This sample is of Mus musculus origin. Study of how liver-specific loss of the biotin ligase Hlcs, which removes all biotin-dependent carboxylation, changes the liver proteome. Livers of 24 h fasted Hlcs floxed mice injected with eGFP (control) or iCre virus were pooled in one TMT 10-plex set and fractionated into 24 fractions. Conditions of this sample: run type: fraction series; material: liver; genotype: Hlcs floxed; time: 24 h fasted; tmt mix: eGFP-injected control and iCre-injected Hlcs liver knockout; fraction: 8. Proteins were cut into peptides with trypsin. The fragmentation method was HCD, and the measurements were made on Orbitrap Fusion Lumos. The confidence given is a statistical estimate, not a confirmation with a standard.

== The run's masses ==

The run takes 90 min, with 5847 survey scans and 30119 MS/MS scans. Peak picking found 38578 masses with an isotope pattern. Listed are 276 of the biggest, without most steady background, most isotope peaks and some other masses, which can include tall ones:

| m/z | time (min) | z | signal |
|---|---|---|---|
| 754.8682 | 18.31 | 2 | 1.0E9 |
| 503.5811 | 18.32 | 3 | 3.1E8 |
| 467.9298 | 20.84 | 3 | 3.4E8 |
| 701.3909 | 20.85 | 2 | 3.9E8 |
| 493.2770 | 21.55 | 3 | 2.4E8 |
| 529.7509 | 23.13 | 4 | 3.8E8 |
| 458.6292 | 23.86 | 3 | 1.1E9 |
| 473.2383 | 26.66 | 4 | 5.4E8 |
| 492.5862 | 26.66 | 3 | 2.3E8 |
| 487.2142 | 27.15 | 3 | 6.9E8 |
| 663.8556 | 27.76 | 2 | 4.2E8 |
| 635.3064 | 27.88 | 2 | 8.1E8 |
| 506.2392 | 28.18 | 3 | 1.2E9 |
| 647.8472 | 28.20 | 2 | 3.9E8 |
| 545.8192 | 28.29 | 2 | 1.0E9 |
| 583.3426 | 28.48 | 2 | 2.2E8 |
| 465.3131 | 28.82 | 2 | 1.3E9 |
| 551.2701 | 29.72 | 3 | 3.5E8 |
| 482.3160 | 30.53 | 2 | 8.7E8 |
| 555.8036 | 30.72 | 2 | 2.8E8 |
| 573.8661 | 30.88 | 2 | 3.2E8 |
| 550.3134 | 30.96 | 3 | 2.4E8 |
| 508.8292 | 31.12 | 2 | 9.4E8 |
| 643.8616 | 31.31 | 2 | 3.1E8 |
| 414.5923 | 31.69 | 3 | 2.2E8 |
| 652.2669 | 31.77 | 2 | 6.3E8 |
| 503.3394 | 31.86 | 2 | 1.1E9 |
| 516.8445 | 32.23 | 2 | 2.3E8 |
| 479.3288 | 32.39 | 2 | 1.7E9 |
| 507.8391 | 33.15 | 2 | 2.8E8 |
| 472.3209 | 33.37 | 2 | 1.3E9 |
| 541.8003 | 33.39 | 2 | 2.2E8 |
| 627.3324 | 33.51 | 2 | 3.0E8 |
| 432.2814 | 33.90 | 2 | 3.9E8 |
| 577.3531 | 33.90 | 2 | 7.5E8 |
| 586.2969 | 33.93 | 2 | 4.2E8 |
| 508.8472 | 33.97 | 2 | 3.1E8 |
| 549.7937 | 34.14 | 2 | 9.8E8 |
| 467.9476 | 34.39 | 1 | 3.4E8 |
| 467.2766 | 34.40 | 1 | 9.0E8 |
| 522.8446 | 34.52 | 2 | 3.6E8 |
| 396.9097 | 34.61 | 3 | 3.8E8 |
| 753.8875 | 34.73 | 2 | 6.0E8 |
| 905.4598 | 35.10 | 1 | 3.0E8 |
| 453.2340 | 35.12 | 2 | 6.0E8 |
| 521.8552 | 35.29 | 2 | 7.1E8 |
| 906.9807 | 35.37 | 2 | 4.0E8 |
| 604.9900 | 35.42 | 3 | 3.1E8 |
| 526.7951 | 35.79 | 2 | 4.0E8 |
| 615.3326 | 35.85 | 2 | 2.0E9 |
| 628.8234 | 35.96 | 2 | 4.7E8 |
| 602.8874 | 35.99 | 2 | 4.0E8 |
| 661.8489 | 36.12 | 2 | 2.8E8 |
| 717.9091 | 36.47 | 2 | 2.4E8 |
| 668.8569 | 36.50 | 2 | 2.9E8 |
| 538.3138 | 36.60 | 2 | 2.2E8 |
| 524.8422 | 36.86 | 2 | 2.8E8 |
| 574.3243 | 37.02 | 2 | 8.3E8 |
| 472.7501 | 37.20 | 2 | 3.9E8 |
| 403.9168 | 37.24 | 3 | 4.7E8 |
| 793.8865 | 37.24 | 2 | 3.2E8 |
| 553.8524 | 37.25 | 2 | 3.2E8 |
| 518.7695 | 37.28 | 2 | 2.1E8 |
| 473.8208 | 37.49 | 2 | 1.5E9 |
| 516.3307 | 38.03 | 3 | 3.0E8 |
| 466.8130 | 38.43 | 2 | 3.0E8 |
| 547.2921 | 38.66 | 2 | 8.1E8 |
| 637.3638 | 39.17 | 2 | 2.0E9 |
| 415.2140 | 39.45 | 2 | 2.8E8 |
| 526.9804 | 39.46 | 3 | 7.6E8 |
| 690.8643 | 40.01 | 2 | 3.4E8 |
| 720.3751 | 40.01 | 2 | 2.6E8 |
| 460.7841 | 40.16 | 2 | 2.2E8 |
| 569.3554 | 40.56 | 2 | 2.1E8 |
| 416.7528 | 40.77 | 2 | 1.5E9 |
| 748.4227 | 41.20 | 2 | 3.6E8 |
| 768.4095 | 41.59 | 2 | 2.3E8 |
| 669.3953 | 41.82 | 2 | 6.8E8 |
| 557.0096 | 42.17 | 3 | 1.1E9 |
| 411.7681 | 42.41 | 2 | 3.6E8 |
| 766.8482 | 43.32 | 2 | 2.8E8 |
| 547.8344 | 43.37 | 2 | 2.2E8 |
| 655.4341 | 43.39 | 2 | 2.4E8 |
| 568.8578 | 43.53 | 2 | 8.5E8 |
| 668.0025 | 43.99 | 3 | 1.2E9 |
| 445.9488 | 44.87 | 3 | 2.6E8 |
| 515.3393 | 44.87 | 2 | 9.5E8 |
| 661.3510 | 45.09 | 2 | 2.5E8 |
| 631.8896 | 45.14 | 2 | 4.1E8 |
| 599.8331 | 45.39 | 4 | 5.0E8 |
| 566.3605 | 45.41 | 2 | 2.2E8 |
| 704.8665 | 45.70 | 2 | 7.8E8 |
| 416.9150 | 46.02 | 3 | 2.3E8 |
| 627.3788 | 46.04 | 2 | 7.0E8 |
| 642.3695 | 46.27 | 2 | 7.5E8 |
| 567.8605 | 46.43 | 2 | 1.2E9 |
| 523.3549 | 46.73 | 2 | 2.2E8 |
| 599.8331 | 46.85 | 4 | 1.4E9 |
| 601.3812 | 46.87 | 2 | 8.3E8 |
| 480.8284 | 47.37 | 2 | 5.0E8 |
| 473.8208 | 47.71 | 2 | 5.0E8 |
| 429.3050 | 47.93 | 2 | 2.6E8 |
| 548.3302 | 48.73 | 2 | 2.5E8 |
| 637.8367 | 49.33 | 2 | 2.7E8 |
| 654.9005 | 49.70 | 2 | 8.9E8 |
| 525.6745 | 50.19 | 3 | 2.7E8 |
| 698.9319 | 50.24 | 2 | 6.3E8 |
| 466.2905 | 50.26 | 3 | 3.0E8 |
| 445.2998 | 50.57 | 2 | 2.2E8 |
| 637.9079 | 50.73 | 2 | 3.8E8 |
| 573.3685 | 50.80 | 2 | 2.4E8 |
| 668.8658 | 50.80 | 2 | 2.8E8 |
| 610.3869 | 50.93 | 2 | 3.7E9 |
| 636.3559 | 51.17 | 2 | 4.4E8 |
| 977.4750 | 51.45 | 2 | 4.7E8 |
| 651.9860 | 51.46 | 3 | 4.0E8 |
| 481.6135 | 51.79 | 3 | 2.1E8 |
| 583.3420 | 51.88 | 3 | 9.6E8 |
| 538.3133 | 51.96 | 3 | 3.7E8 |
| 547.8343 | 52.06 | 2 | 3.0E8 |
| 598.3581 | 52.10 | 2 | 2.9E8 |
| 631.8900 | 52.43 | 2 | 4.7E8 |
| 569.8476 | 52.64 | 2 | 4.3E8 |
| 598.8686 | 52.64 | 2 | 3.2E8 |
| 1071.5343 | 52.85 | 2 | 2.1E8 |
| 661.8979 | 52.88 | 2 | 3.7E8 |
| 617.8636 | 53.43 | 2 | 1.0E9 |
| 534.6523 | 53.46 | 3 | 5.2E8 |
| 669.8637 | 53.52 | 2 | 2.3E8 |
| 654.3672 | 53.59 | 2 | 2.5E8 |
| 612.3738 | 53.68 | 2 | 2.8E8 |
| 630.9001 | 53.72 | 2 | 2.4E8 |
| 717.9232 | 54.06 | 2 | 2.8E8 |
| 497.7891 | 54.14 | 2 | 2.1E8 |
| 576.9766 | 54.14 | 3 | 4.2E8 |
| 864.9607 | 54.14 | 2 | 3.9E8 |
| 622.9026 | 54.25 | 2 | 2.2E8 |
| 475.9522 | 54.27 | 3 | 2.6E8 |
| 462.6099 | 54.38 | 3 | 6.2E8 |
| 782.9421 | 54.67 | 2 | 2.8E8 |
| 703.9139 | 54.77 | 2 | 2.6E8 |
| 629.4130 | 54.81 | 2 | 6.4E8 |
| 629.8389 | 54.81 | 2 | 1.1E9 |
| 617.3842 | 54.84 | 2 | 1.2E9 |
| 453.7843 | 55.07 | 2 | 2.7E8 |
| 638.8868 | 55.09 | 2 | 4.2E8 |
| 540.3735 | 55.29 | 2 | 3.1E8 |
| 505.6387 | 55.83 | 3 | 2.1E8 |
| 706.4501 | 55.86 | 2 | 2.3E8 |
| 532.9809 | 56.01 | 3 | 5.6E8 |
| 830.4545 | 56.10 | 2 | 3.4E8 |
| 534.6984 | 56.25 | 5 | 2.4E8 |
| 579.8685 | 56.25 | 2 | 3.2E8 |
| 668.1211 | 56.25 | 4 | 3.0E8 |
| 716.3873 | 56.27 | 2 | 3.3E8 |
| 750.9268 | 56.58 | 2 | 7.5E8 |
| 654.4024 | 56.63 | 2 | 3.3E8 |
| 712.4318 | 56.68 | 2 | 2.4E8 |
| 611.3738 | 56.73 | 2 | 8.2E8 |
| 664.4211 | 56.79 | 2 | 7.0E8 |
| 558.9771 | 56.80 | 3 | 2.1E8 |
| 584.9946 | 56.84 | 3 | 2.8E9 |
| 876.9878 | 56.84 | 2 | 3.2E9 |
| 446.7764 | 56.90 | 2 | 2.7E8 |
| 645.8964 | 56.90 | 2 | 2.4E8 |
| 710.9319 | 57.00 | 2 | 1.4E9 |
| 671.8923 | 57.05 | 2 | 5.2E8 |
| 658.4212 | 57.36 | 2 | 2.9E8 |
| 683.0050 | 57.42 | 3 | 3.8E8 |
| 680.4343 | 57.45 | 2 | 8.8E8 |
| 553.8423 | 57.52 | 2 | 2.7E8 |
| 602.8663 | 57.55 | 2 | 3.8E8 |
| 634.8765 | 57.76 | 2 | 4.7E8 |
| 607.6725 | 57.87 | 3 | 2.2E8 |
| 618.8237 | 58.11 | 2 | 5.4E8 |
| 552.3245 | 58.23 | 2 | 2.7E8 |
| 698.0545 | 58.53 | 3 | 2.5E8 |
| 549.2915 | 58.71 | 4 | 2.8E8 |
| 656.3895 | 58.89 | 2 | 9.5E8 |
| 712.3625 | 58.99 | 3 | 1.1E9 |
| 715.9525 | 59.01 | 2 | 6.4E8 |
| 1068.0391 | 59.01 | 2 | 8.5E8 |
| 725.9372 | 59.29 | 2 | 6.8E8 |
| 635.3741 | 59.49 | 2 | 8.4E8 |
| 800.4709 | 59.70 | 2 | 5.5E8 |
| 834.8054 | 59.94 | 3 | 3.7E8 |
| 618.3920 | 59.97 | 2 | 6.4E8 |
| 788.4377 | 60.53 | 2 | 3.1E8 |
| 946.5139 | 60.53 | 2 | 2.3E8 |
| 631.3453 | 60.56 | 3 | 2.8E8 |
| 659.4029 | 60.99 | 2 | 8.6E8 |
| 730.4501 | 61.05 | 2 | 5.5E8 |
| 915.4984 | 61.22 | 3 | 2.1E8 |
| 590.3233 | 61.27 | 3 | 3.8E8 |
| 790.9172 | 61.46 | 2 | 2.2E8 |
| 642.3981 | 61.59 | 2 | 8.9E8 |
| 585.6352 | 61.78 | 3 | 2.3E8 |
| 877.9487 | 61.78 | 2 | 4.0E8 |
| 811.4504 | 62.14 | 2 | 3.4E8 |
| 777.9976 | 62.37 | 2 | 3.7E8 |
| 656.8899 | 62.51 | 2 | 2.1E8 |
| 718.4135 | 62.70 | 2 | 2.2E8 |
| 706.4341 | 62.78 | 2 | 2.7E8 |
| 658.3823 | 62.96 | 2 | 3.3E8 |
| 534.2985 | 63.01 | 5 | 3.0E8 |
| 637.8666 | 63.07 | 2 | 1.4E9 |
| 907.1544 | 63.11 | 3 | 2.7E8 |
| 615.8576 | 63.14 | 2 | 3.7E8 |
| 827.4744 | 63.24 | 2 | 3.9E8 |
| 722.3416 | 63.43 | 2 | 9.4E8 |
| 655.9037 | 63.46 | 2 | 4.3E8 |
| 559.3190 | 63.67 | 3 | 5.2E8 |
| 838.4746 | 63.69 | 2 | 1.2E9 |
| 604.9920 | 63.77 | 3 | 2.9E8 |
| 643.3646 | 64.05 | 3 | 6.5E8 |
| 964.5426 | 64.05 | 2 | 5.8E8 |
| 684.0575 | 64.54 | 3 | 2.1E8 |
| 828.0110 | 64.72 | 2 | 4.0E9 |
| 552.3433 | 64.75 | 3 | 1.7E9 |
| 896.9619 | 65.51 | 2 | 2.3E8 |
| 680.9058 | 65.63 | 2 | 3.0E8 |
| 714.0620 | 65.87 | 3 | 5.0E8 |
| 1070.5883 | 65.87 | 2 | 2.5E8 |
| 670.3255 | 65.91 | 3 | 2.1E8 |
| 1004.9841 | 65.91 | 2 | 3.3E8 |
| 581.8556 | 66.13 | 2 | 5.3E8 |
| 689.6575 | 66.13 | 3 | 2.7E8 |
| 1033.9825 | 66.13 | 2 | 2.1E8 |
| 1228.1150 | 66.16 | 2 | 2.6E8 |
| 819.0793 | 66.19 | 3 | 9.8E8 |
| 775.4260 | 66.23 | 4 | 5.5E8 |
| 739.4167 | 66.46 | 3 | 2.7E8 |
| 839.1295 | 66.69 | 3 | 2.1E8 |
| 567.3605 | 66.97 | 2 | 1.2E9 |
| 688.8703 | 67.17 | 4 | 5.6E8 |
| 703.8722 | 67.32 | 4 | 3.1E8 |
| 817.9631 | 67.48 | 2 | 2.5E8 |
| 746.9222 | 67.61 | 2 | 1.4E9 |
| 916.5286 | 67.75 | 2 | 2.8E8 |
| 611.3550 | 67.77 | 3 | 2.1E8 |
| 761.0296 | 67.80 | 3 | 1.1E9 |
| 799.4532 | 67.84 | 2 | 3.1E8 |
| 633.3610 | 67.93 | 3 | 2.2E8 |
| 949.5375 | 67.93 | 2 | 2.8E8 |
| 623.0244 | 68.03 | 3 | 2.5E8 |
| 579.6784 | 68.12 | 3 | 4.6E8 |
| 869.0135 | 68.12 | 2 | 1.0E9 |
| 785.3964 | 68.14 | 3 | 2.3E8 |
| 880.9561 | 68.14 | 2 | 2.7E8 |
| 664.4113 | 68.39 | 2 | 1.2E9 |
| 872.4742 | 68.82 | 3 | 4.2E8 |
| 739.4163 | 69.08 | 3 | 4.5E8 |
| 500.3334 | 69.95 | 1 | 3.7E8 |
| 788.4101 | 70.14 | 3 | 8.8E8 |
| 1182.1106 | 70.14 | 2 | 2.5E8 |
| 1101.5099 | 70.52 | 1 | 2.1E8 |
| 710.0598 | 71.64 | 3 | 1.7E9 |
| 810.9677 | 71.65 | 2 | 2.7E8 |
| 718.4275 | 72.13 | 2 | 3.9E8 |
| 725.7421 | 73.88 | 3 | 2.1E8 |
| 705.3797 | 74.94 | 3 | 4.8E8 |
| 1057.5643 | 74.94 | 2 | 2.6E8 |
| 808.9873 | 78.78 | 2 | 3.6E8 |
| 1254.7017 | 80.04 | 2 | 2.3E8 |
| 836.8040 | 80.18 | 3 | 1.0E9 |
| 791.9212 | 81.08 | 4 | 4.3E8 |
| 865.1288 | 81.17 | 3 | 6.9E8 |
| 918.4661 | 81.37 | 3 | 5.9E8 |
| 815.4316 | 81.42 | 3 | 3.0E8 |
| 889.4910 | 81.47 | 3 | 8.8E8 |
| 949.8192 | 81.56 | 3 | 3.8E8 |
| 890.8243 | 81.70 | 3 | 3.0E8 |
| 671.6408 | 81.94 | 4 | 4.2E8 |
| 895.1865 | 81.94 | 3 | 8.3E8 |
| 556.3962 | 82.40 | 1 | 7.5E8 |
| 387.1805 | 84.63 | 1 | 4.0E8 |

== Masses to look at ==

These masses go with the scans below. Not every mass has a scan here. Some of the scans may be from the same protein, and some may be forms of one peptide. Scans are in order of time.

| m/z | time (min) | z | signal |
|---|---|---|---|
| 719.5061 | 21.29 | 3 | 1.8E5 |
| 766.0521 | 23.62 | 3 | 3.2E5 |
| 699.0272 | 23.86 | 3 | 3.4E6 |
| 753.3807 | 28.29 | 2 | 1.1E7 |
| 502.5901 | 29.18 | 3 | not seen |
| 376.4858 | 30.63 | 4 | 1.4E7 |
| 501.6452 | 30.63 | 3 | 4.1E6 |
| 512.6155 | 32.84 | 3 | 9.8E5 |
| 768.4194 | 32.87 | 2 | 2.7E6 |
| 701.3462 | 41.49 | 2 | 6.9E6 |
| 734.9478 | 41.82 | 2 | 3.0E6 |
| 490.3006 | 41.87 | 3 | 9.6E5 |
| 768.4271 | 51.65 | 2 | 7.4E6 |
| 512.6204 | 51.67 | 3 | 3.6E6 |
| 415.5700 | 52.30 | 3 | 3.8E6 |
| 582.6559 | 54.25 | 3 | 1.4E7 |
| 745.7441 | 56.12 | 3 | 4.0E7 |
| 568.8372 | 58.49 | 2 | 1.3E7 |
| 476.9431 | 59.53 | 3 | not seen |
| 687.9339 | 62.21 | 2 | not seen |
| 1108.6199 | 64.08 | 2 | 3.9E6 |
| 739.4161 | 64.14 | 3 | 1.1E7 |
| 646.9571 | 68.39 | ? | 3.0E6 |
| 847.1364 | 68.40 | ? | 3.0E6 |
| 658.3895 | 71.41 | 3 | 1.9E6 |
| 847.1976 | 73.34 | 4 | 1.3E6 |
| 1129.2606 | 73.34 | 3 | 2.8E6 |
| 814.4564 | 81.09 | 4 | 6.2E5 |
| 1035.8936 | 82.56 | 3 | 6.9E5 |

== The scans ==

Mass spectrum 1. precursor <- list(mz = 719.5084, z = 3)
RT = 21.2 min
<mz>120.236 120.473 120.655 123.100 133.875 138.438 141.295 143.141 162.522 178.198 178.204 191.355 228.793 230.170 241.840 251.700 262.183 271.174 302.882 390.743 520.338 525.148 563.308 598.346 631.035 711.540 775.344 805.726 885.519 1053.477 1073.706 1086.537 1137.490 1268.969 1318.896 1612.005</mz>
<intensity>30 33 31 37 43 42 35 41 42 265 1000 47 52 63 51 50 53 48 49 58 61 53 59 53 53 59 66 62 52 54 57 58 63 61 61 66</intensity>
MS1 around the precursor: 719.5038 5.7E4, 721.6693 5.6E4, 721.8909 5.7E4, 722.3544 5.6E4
ID: no confident match

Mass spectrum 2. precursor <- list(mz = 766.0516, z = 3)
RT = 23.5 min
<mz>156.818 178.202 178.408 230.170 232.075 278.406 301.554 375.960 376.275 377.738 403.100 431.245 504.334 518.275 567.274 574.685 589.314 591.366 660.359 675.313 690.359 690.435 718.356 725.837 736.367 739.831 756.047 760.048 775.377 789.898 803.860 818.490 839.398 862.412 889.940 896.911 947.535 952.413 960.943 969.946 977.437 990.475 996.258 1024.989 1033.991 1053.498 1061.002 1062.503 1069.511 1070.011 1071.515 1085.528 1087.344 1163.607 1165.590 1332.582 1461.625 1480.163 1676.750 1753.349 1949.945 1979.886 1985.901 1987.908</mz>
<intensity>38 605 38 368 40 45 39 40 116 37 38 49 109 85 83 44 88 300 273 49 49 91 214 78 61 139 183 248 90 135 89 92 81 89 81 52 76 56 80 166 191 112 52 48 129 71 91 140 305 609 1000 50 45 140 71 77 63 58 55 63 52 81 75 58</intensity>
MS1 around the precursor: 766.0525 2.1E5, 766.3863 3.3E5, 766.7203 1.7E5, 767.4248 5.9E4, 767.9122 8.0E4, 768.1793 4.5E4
ID: [TMT6plex]-SNSAEGSDRSEEQVSGAK[TMT6plex]
Probability correct: 0.99
What each peak is: 230.17: intact tag, 376.28: y1, 431.25: b2, 504.33: y3, 518.28: b3, 567.27: b9^2, 589.31: b4, 591.37: y4, 660.36: y10^2, 675.31: b11^2, 690.36: a5, 690.44: y5, 718.36: b5, 739.83: b12^2, 760.05: precursor-H2O^3, 775.38: b6, 789.90: y13^2, 803.86: b13^2, 818.49: y6, 862.41: b7, 889.94: y15^2, 896.91: b15^2, 947.54: y7, 960.94: b17^2, 977.44: b8, 990.48: y17^2, 1163.61: y9, 1332.58: b11-NH3, 1461.63: b12-NH3

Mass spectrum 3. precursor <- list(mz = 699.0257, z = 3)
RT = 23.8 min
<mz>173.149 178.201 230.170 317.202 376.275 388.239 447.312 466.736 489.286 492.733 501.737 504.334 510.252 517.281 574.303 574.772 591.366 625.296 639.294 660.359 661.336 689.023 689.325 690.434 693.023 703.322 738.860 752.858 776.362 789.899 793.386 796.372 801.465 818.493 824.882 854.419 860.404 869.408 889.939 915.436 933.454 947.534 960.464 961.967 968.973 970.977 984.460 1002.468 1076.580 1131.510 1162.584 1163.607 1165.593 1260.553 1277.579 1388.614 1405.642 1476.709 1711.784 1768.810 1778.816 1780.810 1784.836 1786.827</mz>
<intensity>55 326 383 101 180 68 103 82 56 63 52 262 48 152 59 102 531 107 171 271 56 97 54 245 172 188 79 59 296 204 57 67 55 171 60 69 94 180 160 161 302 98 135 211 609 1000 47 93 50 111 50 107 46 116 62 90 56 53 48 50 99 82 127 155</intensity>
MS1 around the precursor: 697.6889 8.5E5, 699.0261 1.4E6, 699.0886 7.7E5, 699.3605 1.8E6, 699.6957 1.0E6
Against scan 2, this peptide measures about 201.08 Da lighter. The peaks in common include scan 2's y4, y5, y6, y7, y9, y10^2, y13^2 and y15^2. Moved by the same mass: scan 2's b3 to 317.20 (b1 here), b4 to 388.24 (b2 here), b5 to 517.28 (b3 here), b6 to 574.30 (b4 here), b7 to 661.34 (b5 here).
ID: [TMT6plex]-SAEGSDRSEEQVSGAK[TMT6plex]
Probability correct: 0.99
What each peak is: 230.17: intact tag, 317.20: b1, 376.28: y1, 388.24: b2, 447.31: y2, 466.74: b7^2, 489.29: a3, 501.74: b8-NH3^2, 504.33: y3, 510.25: b8^2, 517.28: b3, 574.30: b4, 574.77: b9^2, 591.37: y4, 639.29: b10^2, 660.36: y10^2, 661.34: b5, 690.43: y5, 693.02: precursor-H2O^3, 703.32: b11^2, 752.86: b12^2, 776.36: b6, 789.90: y13^2, 796.37: b13^2, 801.47: y6-NH3, 818.49: y6, 824.88: b14^2, 854.42: y14^2, 860.40: b15^2, 889.94: y15^2, 915.44: b7-NH3, 947.53: y7, 1002.47: b8-NH3, 1076.58: y8, 1131.51: b9-NH3, 1163.61: y9, 1260.55: b10-NH3, 1277.58: b10, 1388.61: b11-NH3, 1405.64: b11

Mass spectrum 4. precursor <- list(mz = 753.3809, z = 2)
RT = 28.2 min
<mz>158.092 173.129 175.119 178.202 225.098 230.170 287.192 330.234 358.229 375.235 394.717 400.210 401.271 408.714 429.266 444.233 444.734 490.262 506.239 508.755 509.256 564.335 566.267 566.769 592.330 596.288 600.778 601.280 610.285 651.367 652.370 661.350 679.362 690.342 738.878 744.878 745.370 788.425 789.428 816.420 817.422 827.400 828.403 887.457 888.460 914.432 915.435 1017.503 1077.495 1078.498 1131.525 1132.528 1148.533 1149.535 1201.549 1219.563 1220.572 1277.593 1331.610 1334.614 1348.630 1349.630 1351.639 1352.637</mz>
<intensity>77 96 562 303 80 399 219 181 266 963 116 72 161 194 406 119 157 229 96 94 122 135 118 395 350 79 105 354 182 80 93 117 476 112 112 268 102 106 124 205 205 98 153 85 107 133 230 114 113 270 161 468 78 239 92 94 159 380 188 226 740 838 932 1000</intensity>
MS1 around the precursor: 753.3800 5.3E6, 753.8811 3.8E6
ID: [TMT6plex]-GAAYSHAEDSIR
Probability correct: 0.99
What each peak is: 158.09: y1-NH3, 175.12: y1, 225.10: SH internal, 230.17: intact tag, 287.19: b1, 330.23: a2, 358.23: b2, 375.24: y3, 401.27: a3, 408.71: b6^2, 429.27: b3, 444.23: b7^2, 490.26: y4, 508.76: b8^2, 564.34: a4, 566.27: b9^2, 592.33: b4, 600.78: b10-H2O^2, 601.28: y11-H2O^2, 610.29: y11^2, 651.37: a5, 661.35: b5-H2O, 679.36: b5, 690.34: y6, 788.43: a6, 816.42: b6, 817.42: b6 iso1, 827.40: y7, 887.46: b7, 914.43: y8, 1077.50: y9, 1131.53: b9, 1148.53: y10, 1219.56: y11

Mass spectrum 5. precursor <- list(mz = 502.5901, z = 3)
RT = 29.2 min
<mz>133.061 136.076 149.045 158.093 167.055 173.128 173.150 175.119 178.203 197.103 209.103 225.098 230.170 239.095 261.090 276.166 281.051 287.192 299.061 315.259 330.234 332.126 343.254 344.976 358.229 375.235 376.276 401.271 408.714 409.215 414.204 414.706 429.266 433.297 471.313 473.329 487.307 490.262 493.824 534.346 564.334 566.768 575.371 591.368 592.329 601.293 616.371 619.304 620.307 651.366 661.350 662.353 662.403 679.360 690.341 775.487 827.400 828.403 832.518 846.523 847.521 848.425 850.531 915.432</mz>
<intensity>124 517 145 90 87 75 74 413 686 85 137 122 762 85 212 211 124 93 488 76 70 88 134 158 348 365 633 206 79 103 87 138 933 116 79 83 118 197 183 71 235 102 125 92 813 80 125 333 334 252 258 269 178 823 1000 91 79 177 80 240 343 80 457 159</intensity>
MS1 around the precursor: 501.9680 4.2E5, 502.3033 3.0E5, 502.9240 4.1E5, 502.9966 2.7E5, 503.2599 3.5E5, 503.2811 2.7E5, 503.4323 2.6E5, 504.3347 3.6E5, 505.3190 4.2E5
Same neutral mass as scan 4, at another charge. Recurring here: that scan's b4, b5, b6^2, y1, y3, y4, y6 and y7.
ID: [TMT6plex]-GAAYSHAEDSIR
Probability correct: 0.99
What each peak is: 136.08: Y immonium, 158.09: y1-NH3, 175.12: y1, 197.10: SH-CO internal, 209.10: HA internal, 225.10: SH internal, 230.17: intact tag, 287.19: b1, 330.23: a2, 358.23: b2, 375.24: y3, 401.27: a3, 408.71: b6^2, 414.20: y7^2, 429.27: b3, 490.26: y4, 564.33: a4, 592.33: b4, 601.29: y5-H2O, 619.30: y5, 651.37: a5, 661.35: b5-H2O, 679.36: b5, 690.34: y6, 827.40: y7

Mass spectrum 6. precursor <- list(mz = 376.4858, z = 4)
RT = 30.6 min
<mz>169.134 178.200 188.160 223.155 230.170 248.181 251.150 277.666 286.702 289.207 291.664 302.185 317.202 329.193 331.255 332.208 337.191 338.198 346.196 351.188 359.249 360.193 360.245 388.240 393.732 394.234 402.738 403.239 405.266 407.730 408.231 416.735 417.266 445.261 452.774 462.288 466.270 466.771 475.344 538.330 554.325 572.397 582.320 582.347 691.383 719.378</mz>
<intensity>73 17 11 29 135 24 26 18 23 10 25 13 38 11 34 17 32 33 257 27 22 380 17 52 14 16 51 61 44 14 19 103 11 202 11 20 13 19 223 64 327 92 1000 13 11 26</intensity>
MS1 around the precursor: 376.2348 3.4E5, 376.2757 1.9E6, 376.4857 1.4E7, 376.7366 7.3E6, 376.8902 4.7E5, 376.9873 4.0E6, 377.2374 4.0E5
ID: [TMT6plex]-SAGHHLVPVK[TMT6plex]
Probability correct: 0.99
What each peak is: 223.16: HL-CO internal, 230.17: intact tag, 251.15: HL internal, 286.70: y3^2, 289.21: a1, 291.66: b4^2, 317.20: b1, 351.19: b5-H2O^2, 359.25: y1-NH3, 360.19: b5^2, 360.25: a2, 388.24: b2, 407.73: b6-H2O^2, 416.74: b6^2, 417.27: a3, 445.26: b3, 466.27: b7^2, 475.34: y2, 554.33: a4, 572.40: y3, 582.32: b4, 691.38: a5, 719.38: b5

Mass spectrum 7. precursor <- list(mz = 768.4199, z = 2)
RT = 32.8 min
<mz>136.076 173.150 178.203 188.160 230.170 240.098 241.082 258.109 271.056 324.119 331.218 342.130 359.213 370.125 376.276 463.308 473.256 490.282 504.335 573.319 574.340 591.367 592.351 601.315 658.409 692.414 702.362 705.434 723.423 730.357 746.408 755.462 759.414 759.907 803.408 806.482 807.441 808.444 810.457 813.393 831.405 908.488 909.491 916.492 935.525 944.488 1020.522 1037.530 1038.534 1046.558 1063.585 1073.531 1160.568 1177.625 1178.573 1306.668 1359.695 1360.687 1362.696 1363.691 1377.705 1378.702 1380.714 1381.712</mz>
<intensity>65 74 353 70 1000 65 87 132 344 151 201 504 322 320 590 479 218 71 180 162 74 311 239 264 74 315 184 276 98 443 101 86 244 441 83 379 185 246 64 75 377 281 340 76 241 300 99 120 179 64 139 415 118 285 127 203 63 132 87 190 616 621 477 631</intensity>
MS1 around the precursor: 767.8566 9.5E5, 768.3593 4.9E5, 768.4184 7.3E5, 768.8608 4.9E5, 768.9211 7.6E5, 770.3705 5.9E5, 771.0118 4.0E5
ID: [TMT6plex]-ENQETLESK[TMT6plex]
Probability correct: 0.99
What each peak is: 230.17: intact tag, 240.10: QE-H2O internal, 258.11: QE internal, 331.22: a1, 359.21: b1, 376.28: y1, 463.31: y2, 473.26: b2, 573.32: a3, 574.34: y3-H2O, 592.35: y3, 601.32: b3, 702.36: a4, 705.43: y4, 730.36: b4, 759.41: precursor-H2O^2, 759.91: precursor-NH3^2, 803.41: a5, 806.48: y5, 813.39: b5-H2O, 831.41: b5, 916.49: a6, 935.53: y6, 944.49: b6, 1046.56: y7-NH3, 1063.59: y7, 1073.53: b7, 1160.57: b8, 1177.63: y8

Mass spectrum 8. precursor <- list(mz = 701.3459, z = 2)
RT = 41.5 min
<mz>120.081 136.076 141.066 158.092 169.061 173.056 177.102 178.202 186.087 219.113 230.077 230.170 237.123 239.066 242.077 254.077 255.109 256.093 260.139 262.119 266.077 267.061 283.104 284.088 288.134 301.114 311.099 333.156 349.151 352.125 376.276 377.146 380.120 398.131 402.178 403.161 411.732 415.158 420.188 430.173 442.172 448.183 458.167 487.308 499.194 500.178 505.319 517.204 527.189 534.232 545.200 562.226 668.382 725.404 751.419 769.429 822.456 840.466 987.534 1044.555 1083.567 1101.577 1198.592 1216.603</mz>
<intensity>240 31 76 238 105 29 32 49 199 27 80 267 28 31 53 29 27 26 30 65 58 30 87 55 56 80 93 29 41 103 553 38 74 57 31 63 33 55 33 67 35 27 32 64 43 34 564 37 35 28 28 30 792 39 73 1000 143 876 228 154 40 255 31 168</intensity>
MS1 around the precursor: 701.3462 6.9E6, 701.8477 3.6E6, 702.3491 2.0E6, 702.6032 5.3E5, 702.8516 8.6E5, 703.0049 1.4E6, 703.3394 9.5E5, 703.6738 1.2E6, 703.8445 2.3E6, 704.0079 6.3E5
ID: NADGGFATYEK[TMT6plex]
Probability correct: 0.99
What each peak is: 120.08: F immonium, 136.08: Y immonium, 158.09: a2, 169.06: b2-NH3, 173.06: DG internal, 186.09: b2, 219.11: FA internal, 230.08: DGG internal, 230.17: intact tag, 262.12: GGF internal, 283.10: b3-H2O, 284.09: b3-NH3, 301.11: b3, 333.16: GGFA internal, 376.28: y1, 377.15: DGGF internal, 398.13: b5-NH3, 411.73: y5-H2O^2, 415.16: b5, 487.31: y2-H2O, 505.32: y2, 534.23: a6, 545.20: b6-NH3, 562.23: b6, 668.38: y3, 751.42: y4-H2O, 769.43: y4, 822.46: y5-H2O, 840.47: y5, 987.53: y6, 1044.56: y7, 1083.57: y8-H2O, 1101.58: y8, 1198.59: y9-H2O, 1216.60: y9

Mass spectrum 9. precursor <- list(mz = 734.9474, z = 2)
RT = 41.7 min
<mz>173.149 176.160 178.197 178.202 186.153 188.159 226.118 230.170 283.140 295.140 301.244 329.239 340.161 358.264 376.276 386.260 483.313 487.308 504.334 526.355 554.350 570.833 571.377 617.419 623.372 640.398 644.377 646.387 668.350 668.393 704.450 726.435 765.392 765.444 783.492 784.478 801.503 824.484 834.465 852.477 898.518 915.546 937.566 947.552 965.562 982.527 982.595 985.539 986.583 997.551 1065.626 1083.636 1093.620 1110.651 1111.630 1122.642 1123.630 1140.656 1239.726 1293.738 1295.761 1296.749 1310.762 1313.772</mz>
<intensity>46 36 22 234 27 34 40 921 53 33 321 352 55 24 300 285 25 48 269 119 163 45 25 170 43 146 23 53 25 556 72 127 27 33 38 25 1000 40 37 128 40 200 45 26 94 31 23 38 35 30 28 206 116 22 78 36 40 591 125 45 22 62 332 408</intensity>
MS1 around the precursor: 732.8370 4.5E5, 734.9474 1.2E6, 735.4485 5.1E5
ID: [TMT6plex]-VGPANPSLQK[TMT6plex]
Probability correct: 0.99
What each peak is: 226.12: GPA internal, 230.17: intact tag, 283.14: PAN internal, 301.24: a1, 329.24: b1, 340.16: GPAN internal, 358.26: a2, 376.28: y1, 386.26: b2, 483.31: b3, 487.31: y2-NH3, 504.33: y2, 526.36: a4, 554.35: b4, 570.83: y9^2, 617.42: y3, 640.40: a5, 668.39: b5, 704.45: y4, 726.44: precursor-NH3^2, 765.44: b6, 783.49: y5-H2O, 784.48: y5-NH3, 801.50: y5, 824.48: a7, 834.47: b7-H2O, 852.48: b7, 898.52: y6-NH3, 915.55: y6, 937.57: a8, 947.55: b8-H2O, 965.56: b8, 986.58: y7, 1065.63: y8-H2O, 1083.64: y8, 1093.62: b9, 1122.64: y9-H2O, 1123.63: y9-NH3, 1140.66: y9

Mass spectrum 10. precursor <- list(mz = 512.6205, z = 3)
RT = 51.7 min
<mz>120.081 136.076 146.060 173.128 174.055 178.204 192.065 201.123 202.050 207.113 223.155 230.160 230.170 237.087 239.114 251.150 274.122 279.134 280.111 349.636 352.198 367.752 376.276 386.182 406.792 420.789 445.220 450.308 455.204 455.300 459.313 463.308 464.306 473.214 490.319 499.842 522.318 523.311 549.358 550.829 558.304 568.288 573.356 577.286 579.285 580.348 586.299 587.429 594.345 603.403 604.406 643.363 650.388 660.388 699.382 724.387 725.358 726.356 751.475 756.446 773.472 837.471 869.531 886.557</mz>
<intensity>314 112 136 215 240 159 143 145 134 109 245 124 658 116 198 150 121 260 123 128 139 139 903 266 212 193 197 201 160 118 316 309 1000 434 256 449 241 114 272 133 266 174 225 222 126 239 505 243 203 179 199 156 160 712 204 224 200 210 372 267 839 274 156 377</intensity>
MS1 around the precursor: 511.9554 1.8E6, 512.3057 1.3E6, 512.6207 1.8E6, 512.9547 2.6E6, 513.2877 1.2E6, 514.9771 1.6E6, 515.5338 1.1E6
ID: ISFTHIISNM[Oxidation]K[TMT6plex]
Probability correct: 0.99
What each peak is: 120.08: F immonium, 173.13: a2, 201.12: b2, 230.17: intact tag, 376.28: y1, 459.31: y2-CH4SO, 523.31: y2, 558.30: a5, 568.29: b5-H2O, 573.36: y3-CH4SO, 586.30: b5, 660.39: y4-CH4SO, 699.38: b6, 724.39: y4, 773.47: y5-CH4SO, 837.47: y5, 886.56: y6-CH4SO

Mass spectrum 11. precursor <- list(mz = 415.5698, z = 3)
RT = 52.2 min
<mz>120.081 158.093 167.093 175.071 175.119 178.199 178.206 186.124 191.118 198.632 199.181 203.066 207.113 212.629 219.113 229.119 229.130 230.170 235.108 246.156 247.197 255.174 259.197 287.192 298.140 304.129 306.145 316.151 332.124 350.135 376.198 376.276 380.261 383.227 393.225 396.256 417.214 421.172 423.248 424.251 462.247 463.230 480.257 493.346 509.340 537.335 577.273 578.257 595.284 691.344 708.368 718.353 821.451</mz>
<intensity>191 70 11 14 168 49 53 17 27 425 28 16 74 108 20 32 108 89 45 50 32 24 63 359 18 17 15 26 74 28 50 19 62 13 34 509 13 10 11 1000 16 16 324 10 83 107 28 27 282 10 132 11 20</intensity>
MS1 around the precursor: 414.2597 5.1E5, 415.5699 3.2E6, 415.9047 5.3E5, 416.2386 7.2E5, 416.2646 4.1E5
ID: [TMT6plex]-GHLLDSFAR
Probability correct: 0.99
What each peak is: 120.08: F immonium, 158.09: y1-NH3, 175.07: DS-CO internal, 175.12: y1, 191.12: FA-CO internal, 203.07: DS internal, 207.11: SF-CO internal, 212.63: b2^2, 219.11: FA internal, 229.12: LD internal, 229.13: y2-NH3, 230.17: intact tag, 235.11: SF internal, 246.16: y2, 259.20: a1, 287.19: b1, 298.14: LDS-H2O internal, 306.15: SFA internal, 316.15: LDS internal, 332.12: DSF-H2O internal, 350.14: DSF internal, 376.20: y3-NH3, 383.23: b5^2, 393.23: y3, 396.26: a2, 421.17: DSFA internal, 424.25: b2, 462.25: y4-H2O, 463.23: y4-NH3, 480.26: y4, 509.34: a3, 537.34: b3, 577.27: y5-H2O, 578.26: y5-NH3, 595.28: y5, 691.34: y6-NH3, 708.37: y6, 821.45: y7

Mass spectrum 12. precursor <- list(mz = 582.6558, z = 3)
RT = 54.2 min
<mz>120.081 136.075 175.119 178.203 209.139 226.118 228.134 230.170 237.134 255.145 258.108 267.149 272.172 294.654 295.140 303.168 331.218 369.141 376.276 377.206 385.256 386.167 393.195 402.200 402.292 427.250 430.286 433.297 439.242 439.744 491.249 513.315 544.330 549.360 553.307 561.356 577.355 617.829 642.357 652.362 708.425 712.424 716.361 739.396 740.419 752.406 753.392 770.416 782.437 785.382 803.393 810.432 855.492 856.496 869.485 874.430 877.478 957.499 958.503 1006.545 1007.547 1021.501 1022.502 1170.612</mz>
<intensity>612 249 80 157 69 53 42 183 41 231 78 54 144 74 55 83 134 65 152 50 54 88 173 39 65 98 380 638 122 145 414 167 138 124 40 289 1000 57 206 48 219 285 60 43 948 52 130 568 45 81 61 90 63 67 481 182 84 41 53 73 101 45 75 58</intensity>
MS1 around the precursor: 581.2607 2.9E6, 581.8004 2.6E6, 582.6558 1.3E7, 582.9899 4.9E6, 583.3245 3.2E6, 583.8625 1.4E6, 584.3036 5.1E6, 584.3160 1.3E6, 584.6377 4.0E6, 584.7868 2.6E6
ID: [TMT6plex]-TVFYHVQEQLPR
Probability correct: 0.99
What each peak is: 120.08: F immonium, 136.08: Y immonium, 175.12: y1, 209.14: HV-CO internal, 228.13: VQ internal, 230.17: intact tag, 237.13: HV internal, 255.15: y2-NH3, 258.11: QE internal, 272.17: y2, 331.22: b1, 385.26: y3, 386.17: QEQ internal, 402.29: a2, 430.29: b2, 439.24: b5^2, 513.32: y4, 549.36: a3, 577.36: b3, 642.36: y5, 712.42: a4, 740.42: b4, 752.41: y6-H2O, 753.39: y6-NH3, 770.42: y6, 869.49: y7, 877.48: b5, 1006.55: y8

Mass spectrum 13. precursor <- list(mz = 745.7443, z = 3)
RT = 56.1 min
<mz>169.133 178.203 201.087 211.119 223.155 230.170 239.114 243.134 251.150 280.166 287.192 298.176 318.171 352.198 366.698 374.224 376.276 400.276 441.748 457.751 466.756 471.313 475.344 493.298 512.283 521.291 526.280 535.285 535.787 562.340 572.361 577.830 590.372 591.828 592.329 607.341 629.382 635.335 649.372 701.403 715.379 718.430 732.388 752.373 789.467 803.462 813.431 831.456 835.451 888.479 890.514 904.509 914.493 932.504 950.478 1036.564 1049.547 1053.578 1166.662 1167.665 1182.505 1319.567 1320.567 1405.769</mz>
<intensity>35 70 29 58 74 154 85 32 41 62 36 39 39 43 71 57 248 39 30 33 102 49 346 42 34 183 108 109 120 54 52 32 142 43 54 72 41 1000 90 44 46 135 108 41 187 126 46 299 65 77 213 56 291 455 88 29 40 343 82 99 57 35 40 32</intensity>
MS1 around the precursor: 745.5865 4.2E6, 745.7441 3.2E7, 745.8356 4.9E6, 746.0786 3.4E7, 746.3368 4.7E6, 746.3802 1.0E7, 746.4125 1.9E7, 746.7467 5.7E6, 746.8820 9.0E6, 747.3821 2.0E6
ID: [TMT6plex]-GSFNPVTHIYTAQDVK[TMT6plex]
Probability correct: 0.99
What each peak is: 211.12: TH-CO internal, 223.16: HI-CO internal, 230.17: intact tag, 239.11: TH internal, 251.15: HI internal, 280.17: PVT-H2O internal, 287.19: b1, 298.18: PVT internal, 352.20: THI internal, 374.22: b2, 376.28: y1, 475.34: y2, 493.30: a3, 521.29: b3, 526.28: b8-H2O^2, 535.29: b8^2, 535.79: b8^2 iso1, 572.36: y3-H2O, 590.37: y3, 591.83: b9^2, 592.33: b9^2 iso1, 607.34: a4, 635.34: b4, 701.40: y4-NH3, 718.43: y4, 732.39: b5, 789.47: y5, 803.46: a6, 831.46: b6, 890.51: y6, 904.51: a7, 914.49: b7-H2O, 932.50: b7, 1053.58: y7, 1166.66: y8, 1167.67: y8 iso1

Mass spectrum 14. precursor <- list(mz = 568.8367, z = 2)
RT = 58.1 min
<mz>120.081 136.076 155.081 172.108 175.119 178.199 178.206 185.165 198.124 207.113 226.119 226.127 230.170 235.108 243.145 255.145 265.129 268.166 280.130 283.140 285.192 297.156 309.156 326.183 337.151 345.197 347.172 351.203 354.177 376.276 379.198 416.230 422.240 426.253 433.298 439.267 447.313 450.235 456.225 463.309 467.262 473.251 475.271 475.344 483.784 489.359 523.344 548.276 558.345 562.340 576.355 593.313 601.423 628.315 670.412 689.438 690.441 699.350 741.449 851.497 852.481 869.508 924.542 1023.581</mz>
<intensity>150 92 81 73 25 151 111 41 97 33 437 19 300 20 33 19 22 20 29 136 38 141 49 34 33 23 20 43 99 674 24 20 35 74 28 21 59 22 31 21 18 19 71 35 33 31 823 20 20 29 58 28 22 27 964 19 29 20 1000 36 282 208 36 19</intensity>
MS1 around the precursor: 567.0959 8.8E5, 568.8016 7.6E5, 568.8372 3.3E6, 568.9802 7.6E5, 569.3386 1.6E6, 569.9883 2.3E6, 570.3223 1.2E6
ID: LGPQAFFK[TMT6plex]
Probability correct: 0.99
What each peak is: 120.08: F immonium, 155.08: GP internal, 198.12: PQ-CO internal, 226.12: PQ internal, 230.17: intact tag, 268.17: b3, 283.14: GPQ internal, 297.16: PQA internal, 347.17: QAF internal, 354.18: GPQA internal, 376.28: y1, 379.20: b4-NH3, 439.27: a5, 450.24: b5-NH3, 467.26: b5, 475.27: y6-NH3^2, 483.78: y6^2, 523.34: y2, 670.41: y3, 741.45: y4, 852.48: y5-NH3, 869.51: y5, 1023.58: y7

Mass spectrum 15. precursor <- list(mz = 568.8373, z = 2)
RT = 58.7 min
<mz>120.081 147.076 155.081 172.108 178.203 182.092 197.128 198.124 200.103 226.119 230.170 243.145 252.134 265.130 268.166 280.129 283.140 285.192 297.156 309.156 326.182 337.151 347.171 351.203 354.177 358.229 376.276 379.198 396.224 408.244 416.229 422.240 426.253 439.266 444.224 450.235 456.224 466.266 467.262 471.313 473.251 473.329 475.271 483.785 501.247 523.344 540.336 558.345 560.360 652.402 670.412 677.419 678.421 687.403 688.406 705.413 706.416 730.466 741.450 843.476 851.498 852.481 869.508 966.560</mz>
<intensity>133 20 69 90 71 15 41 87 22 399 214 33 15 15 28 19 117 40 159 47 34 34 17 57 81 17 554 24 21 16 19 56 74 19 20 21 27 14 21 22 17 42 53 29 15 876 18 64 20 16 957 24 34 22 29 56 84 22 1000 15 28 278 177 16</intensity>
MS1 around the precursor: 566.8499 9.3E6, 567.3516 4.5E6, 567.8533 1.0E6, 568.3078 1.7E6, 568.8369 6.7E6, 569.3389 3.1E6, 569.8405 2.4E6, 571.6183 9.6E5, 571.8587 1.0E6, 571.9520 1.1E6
The same precursor as scan 14. Shared peaks include scan 14's b3, b5, y1, y2, y3, y4, y5 and y6^2.
ID: LGPQAFFK[TMT6plex]
Probability correct: 0.99
What each peak is: 120.08: F immonium, 155.08: GP internal, 172.11: QA-CO internal, 198.12: PQ-CO internal, 200.10: QA internal, 226.12: PQ internal, 230.17: intact tag, 268.17: b3, 283.14: GPQ internal, 297.16: PQA internal, 347.17: QAF internal, 354.18: GPQA internal, 376.28: y1, 379.20: b4-NH3, 396.22: b4, 439.27: a5, 444.22: PQAF internal, 450.24: b5-NH3, 467.26: b5, 475.27: y6-NH3^2, 483.79: y6^2, 523.34: y2, 652.40: y3-H2O, 670.41: y3, 741.45: y4, 852.48: y5-NH3, 869.51: y5, 966.56: y6

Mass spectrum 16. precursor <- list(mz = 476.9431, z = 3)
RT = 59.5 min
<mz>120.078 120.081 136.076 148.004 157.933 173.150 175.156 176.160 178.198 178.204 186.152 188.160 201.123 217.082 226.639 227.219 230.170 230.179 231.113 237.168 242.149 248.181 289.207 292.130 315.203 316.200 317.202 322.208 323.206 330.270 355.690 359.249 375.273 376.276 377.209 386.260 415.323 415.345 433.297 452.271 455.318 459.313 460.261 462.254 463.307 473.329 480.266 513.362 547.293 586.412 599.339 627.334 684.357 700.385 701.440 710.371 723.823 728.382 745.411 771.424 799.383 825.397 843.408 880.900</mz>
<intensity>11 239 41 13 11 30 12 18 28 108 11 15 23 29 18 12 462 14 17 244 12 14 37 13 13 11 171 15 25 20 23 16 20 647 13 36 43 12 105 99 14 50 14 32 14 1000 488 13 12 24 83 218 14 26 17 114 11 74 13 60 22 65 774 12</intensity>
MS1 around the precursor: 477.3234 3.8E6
ID: [TMT6plex]-SYFTDLPK[TMT6plex]
Probability correct: 0.99
What each peak is: 120.08: F immonium, 136.08: Y immonium, 217.08: TD internal, 230.17: intact tag, 237.17: y2^2, 289.21: a1, 317.20: b1, 359.25: y1-NH3, 376.28: y1, 452.27: a2, 455.32: y2-H2O, 462.25: b2-H2O, 473.33: y2, 480.27: b2, 586.41: y3, 599.34: a3, 627.33: b3, 700.39: a4, 701.44: y4, 710.37: b4-H2O, 728.38: b4, 825.40: b5-H2O, 843.41: b5

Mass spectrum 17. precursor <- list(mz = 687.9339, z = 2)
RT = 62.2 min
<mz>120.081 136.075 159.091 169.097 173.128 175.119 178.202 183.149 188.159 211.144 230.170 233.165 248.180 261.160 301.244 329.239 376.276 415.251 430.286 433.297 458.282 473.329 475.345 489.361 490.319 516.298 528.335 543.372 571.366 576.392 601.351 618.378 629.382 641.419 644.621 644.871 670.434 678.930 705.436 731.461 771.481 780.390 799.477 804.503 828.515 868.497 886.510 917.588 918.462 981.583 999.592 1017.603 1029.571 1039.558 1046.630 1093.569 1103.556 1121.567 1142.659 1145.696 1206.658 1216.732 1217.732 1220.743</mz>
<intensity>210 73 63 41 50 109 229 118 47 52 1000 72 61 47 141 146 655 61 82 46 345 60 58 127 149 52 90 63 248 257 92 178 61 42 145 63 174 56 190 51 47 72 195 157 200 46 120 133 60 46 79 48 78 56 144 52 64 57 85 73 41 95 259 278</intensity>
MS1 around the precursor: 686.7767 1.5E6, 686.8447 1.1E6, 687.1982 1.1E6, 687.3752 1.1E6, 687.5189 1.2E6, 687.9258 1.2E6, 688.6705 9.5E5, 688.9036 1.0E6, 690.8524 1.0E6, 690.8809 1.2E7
ID: [TMT6plex]-VELVESLK[TMT6plex]
Probability correct: 0.99
What each peak is: 230.17: intact tag, 301.24: a1, 329.24: b1, 376.28: y1, 430.29: a2, 458.28: b2, 489.36: y2, 543.37: a3, 571.37: b3, 576.39: y3, 670.43: b4, 678.93: precursor-H2O^2, 705.44: y4, 771.48: a5, 799.48: b5, 804.50: y5, 868.50: b6-H2O, 886.51: b6, 917.59: y6, 981.58: b7-H2O, 999.59: b7, 1046.63: y7

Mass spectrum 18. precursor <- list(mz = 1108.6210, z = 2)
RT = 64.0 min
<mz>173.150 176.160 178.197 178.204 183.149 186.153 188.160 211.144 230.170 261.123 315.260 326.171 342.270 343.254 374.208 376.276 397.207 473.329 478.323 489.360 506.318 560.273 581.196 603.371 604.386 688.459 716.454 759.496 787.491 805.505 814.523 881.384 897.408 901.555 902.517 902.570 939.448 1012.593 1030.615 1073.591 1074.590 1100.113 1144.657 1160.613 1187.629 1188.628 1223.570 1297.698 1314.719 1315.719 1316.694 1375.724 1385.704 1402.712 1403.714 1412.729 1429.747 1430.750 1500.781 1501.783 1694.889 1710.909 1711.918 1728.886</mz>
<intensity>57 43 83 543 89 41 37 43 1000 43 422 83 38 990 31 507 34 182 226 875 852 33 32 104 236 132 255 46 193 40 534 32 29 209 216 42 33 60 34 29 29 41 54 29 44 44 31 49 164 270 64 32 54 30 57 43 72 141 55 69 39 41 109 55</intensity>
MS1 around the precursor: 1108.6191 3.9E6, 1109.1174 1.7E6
ID: [TMT6plex]-LYPIAN[Deamidated]GNNQSPIDIK[TMT6plex]
Probability correct: 0.99
What each peak is: 183.15: PI-CO internal, 211.14: PI internal, 230.17: intact tag, 261.12: YP internal, 315.26: a1, 326.17: PID internal, 343.25: b1, 374.21: YPI internal, 376.28: y1, 397.21: PIAN[Deamidated] internal, 478.32: a2, 489.36: y2, 506.32: b2, 603.37: b3, 604.39: y3, 688.46: a4, 716.45: b4, 759.50: a5, 787.49: b5, 814.52: y5, 901.56: y6, 902.52: b6, 1012.59: y7-NH3, 1073.59: b8, 1074.59: b8 iso1, 1100.11: precursor-NH3^2, 1187.63: b9, 1188.63: b9 iso1, 1314.72: y10, 1402.71: b11, 1412.73: y11-NH3, 1429.75: y11, 1500.78: y12, 1501.78: y12 iso1, 1710.91: y14

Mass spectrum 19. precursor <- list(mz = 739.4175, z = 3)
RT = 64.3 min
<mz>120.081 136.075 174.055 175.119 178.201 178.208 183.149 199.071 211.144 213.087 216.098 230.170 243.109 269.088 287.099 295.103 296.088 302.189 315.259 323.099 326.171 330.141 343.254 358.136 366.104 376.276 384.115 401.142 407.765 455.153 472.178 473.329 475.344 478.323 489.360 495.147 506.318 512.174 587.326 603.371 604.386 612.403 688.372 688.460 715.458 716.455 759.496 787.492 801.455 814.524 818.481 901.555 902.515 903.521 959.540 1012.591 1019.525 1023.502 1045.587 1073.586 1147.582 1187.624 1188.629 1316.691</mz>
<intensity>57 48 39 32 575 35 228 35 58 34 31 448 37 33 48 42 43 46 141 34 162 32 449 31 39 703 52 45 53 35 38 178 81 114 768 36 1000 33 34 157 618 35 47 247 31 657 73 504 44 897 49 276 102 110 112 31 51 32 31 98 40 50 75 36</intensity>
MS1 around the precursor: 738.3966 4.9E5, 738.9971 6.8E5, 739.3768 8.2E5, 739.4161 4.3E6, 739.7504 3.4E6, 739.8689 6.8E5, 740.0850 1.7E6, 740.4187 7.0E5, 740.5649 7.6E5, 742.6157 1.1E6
The same neutral mass as scan 18, at another charge and at about the same time. Recurring here: that scan's b6, b8, b9, y1, y2, y3, y5 and y6.
ID: [TMT6plex]-LYPIAN[Deamidated]GNNQSPIDIK[TMT6plex]
Probability correct: 0.99
What each peak is: 136.08: Y immonium, 183.15: PI-CO internal, 211.14: PI internal, 216.10: QS internal, 230.17: intact tag, 243.11: NQ internal, 287.10: N[Deamidated]GN internal, 315.26: a1, 326.17: PID internal, 330.14: NQS internal, 343.25: b1, 358.14: AN[Deamidated]GN internal, 376.28: y1, 401.14: N[Deamidated]GNN internal, 407.77: y5^2, 478.32: a2, 489.36: y2, 506.32: b2, 603.37: b3, 604.39: y3, 688.46: a4, 716.46: b4, 759.50: a5, 787.49: b5, 814.52: y5, 901.56: y6, 902.52: b6, 903.52: b6 iso1, 959.54: b7, 1012.59: y7-NH3, 1045.59: a8, 1073.59: b8, 1187.62: b9

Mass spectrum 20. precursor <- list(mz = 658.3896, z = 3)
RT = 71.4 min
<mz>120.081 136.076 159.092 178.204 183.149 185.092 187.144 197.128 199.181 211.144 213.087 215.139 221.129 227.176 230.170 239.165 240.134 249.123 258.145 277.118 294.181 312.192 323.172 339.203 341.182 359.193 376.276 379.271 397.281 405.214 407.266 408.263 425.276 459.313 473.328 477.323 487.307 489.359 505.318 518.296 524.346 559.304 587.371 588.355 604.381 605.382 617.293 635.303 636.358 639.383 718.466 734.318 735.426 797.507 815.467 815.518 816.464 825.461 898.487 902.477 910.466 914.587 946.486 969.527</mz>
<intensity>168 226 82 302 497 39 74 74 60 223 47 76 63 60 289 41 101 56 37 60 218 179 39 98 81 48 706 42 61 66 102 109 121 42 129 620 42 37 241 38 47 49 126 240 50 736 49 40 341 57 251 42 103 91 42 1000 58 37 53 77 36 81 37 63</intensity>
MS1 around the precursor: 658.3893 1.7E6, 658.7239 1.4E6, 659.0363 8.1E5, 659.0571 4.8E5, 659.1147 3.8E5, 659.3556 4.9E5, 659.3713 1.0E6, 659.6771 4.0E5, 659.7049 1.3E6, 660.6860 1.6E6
ID: GSLTFEPLTLVPIQTK[TMT6plex]
Probability correct: 0.99
What each peak is: 120.08: F immonium, 183.15: PL-CO internal, 187.14: LT-CO internal, 197.13: VP internal, 211.14: PL internal, 215.14: LT internal, 221.13: TF-CO internal, 230.17: intact tag, 239.17: y2^2, 240.13: b3-H2O, 249.12: TF internal, 258.15: b3, 277.12: FE internal, 294.18: PLT-H2O internal, 312.19: PLT internal, 339.20: PIQ internal, 341.18: b4-H2O, 359.19: b4, 376.28: y1, 408.26: y5^2, 425.28: PLTL internal, 459.31: y2-H2O, 477.32: y2, 524.35: PLTLV internal, 587.37: y3-H2O, 588.36: y3-NH3, 605.38: y3, 617.29: b6-H2O, 635.30: b6, 639.38: y15^3, 718.47: y4, 797.51: y5-H2O, 815.52: y5, 914.59: y6, 946.49: b9

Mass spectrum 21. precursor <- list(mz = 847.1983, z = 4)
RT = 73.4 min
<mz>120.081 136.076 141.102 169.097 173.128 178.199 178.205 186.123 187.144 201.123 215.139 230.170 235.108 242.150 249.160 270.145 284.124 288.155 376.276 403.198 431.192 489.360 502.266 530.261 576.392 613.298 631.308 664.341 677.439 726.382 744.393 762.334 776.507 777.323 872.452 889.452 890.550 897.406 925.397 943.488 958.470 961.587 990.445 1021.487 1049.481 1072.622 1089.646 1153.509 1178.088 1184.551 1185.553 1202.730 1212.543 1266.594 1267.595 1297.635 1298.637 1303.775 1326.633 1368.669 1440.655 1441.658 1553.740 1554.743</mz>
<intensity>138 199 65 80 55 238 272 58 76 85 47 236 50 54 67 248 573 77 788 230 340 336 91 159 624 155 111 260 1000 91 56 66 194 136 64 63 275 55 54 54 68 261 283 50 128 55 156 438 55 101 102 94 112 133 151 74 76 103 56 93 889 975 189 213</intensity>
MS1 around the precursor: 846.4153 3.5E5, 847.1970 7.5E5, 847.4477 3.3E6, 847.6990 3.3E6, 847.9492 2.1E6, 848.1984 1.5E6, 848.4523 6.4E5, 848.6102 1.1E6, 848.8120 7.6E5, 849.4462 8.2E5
ID: SSIYGRPGAC[Carbamidomethyl]YIDIPADFVTLQANVTSIK[TMT6plex]
Probability correct: 0.99
What each peak is: 120.08: F immonium, 136.08: Y immonium, 141.10: PA-CO internal, 169.10: PA internal, 173.13: SI-CO internal, 187.14: TL-CO internal, 201.12: SI internal, 215.14: TL internal, 230.17: intact tag, 242.15: LQ internal, 270.15: b3-H2O, 284.12: PAD internal, 288.16: b3, 376.28: y1, 431.19: PADF internal, 489.36: y2, 530.26: PADFV internal, 576.39: y3, 631.31: PADFVT internal, 664.34: b6, 677.44: y4, 776.51: y5, 889.45: b9, 890.55: y6, 961.59: y7, 1021.49: a10, 1049.48: b10, 1072.62: y8-NH3, 1089.65: y8, 1184.55: a11, 1185.55: a11 iso1, 1202.73: y9, 1212.54: b11, 1303.78: y10, 1440.66: b13, 1441.66: b13 iso1, 1553.74: b14, 1554.74: b14 iso1

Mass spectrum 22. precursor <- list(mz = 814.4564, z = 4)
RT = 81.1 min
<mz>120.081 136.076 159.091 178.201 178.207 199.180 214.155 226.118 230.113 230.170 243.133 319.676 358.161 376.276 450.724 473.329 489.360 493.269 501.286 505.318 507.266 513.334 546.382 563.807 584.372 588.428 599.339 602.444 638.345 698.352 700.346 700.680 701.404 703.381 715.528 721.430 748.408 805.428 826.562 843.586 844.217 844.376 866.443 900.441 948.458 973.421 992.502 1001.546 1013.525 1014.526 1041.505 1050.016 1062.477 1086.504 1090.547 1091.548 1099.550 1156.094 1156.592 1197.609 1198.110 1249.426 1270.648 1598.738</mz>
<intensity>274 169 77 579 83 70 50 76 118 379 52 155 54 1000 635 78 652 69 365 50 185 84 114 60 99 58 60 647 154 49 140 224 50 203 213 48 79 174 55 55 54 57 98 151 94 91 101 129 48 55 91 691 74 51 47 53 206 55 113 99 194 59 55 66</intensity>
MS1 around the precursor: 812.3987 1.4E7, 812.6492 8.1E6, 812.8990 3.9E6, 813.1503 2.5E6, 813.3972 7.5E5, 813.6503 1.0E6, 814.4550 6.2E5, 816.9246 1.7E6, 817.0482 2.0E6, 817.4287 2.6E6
ID: [TMT6plex]-GVDHFDIIENLTREDDVLTQIILK[TMT6plex]
Probability correct: 0.99
What each peak is: 120.08: F immonium, 230.11: TQ internal, 230.17: intact tag, 243.13: IE internal, 319.68: b4^2, 376.28: y1, 450.72: b6^2, 489.36: y2, 501.29: b3, 507.27: b7^2, 563.81: b8^2, 602.44: y3, 638.35: b4, 700.35: b16^3, 700.68: b16^3 iso1, 715.53: y4, 826.56: y5-NH3, 843.59: y5, 900.44: b6, 992.50: b15^2, 1013.53: b7, 1014.53: b7 iso1, 1041.51: b16-NH3^2, 1050.02: b16^2, 1090.55: b17-H2O^2, 1099.55: b17^2, 1156.09: b18^2, 1156.59: b18^2 iso1, 1197.61: b19-H2O^2, 1198.11: b19-NH3^2, 1270.65: b20^2

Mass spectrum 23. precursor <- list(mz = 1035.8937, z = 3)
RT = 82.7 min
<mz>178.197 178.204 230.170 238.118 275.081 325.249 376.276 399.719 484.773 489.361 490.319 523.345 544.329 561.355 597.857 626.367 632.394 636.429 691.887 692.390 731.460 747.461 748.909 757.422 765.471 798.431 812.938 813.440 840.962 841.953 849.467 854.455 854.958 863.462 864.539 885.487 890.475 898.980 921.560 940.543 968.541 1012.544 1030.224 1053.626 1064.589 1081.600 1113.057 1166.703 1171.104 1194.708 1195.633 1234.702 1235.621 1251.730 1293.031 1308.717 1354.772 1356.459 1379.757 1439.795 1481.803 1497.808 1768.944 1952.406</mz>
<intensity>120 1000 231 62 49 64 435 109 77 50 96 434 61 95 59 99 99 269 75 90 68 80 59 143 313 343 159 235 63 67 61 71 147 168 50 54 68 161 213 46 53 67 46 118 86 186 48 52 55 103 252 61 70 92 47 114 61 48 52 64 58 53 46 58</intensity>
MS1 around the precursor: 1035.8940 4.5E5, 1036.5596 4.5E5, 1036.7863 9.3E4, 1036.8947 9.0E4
ID: no reliable match

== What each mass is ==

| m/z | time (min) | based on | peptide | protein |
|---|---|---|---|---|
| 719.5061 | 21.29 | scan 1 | not assigned | - |
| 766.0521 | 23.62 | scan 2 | [TMT6plex]-SNSAEGSDRSEEQVSGAK[TMT6plex] | Hacl1 |
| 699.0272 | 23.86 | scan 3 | [TMT6plex]-SAEGSDRSEEQVSGAK[TMT6plex] | Hacl1 |
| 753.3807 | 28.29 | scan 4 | [TMT6plex]-GAAYSHAEDSIR | Hacl1 |
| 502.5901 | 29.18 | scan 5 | [TMT6plex]-GAAYSHAEDSIR | Hacl1 |
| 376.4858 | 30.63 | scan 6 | [TMT6plex]-SAGHHLVPVK[TMT6plex] | Xpnpep1 |
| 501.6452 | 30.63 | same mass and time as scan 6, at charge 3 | [TMT6plex]-SAGHHLVPVK[TMT6plex] | Xpnpep1 |
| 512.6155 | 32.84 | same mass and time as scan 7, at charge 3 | [TMT6plex]-ENQETLESK[TMT6plex] | Slk |
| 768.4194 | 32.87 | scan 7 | [TMT6plex]-ENQETLESK[TMT6plex] | Slk |
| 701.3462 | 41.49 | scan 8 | NADGGFATYEK[TMT6plex] | Lss |
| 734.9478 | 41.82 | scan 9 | [TMT6plex]-VGPANPSLQK[TMT6plex] | Ca1 |
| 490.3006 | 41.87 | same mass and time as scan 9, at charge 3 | [TMT6plex]-VGPANPSLQK[TMT6plex] | Ca1 |
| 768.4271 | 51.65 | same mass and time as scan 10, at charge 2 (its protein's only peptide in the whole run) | ISFTHIISNM[Oxidation]K[TMT6plex] | Mrps31 (rests on one peptide) |
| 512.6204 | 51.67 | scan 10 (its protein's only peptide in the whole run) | ISFTHIISNM[Oxidation]K[TMT6plex] | Mrps31 (rests on one peptide) |
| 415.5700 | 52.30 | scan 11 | [TMT6plex]-GHLLDSFAR | Xpnpep1 |
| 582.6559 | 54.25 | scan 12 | [TMT6plex]-TVFYHVQEQLPR | Hacl1 |
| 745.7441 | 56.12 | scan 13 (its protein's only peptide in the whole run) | [TMT6plex]-GSFNPVTHIYTAQDVK[TMT6plex] | Hexa (rests on one peptide) |
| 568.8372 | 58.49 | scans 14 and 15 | LGPQAFFK[TMT6plex] | Slc25a10 |
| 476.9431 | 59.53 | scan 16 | [TMT6plex]-SYFTDLPK[TMT6plex] | Lss |
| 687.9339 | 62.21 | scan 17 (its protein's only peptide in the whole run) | [TMT6plex]-VELVESLK[TMT6plex] | Aup1 (rests on one peptide) |
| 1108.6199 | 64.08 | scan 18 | [TMT6plex]-LYPIAN[Deamidated]GNNQSPIDIK[TMT6plex] | Ca1 |
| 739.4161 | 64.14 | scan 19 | [TMT6plex]-LYPIAN[Deamidated]GNNQSPIDIK[TMT6plex] | Ca1 |
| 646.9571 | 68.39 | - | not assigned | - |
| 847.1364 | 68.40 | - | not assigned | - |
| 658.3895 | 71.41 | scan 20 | GSLTFEPLTLVPIQTK[TMT6plex] | Xpnpep1 |
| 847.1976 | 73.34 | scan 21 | SSIYGRPGAC[Carbamidomethyl]YIDIPADFVTLQANVTSIK[TMT6plex] | Hacl1 |
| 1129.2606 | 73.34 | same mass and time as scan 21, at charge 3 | SSIYGRPGAC[Carbamidomethyl]YIDIPADFVTLQANVTSIK[TMT6plex] | Hacl1 |
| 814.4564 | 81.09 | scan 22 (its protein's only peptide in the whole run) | [TMT6plex]-GVDHFDIIENLTREDDVLTQIILK[TMT6plex] | Afmid (rests on one peptide) |
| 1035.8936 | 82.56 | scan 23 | not assigned | - |

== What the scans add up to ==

- Scans 2, 3, 4, 5, 12 and 21: 5 peptides of 2-hydroxyacyl-CoA lyase 1 (Hacl1, Q9QXE0). These scans cover residues 4-21, 160-188, 226-237 and 382-393 of its 581 residues.
- Scans 6, 11 and 20: 3 peptides of Xaa-Pro aminopeptidase 1 (Xpnpep1, Q6P1B1). These scans cover residues 138-147, 465-473 and 555-570 of its 623 residues.
- Scans 8 and 16: 2 peptides of Lanosterol synthase (Lss, Q8BLN5). These scans cover residues 63-70 and 496-506 of its 733 residues.
- Scans 9, 18 and 19: 2 peptides of Carbonic anhydrase 1 (Ca1, P13634). These scans cover residues 20-35 and 151-160 of its 261 residues.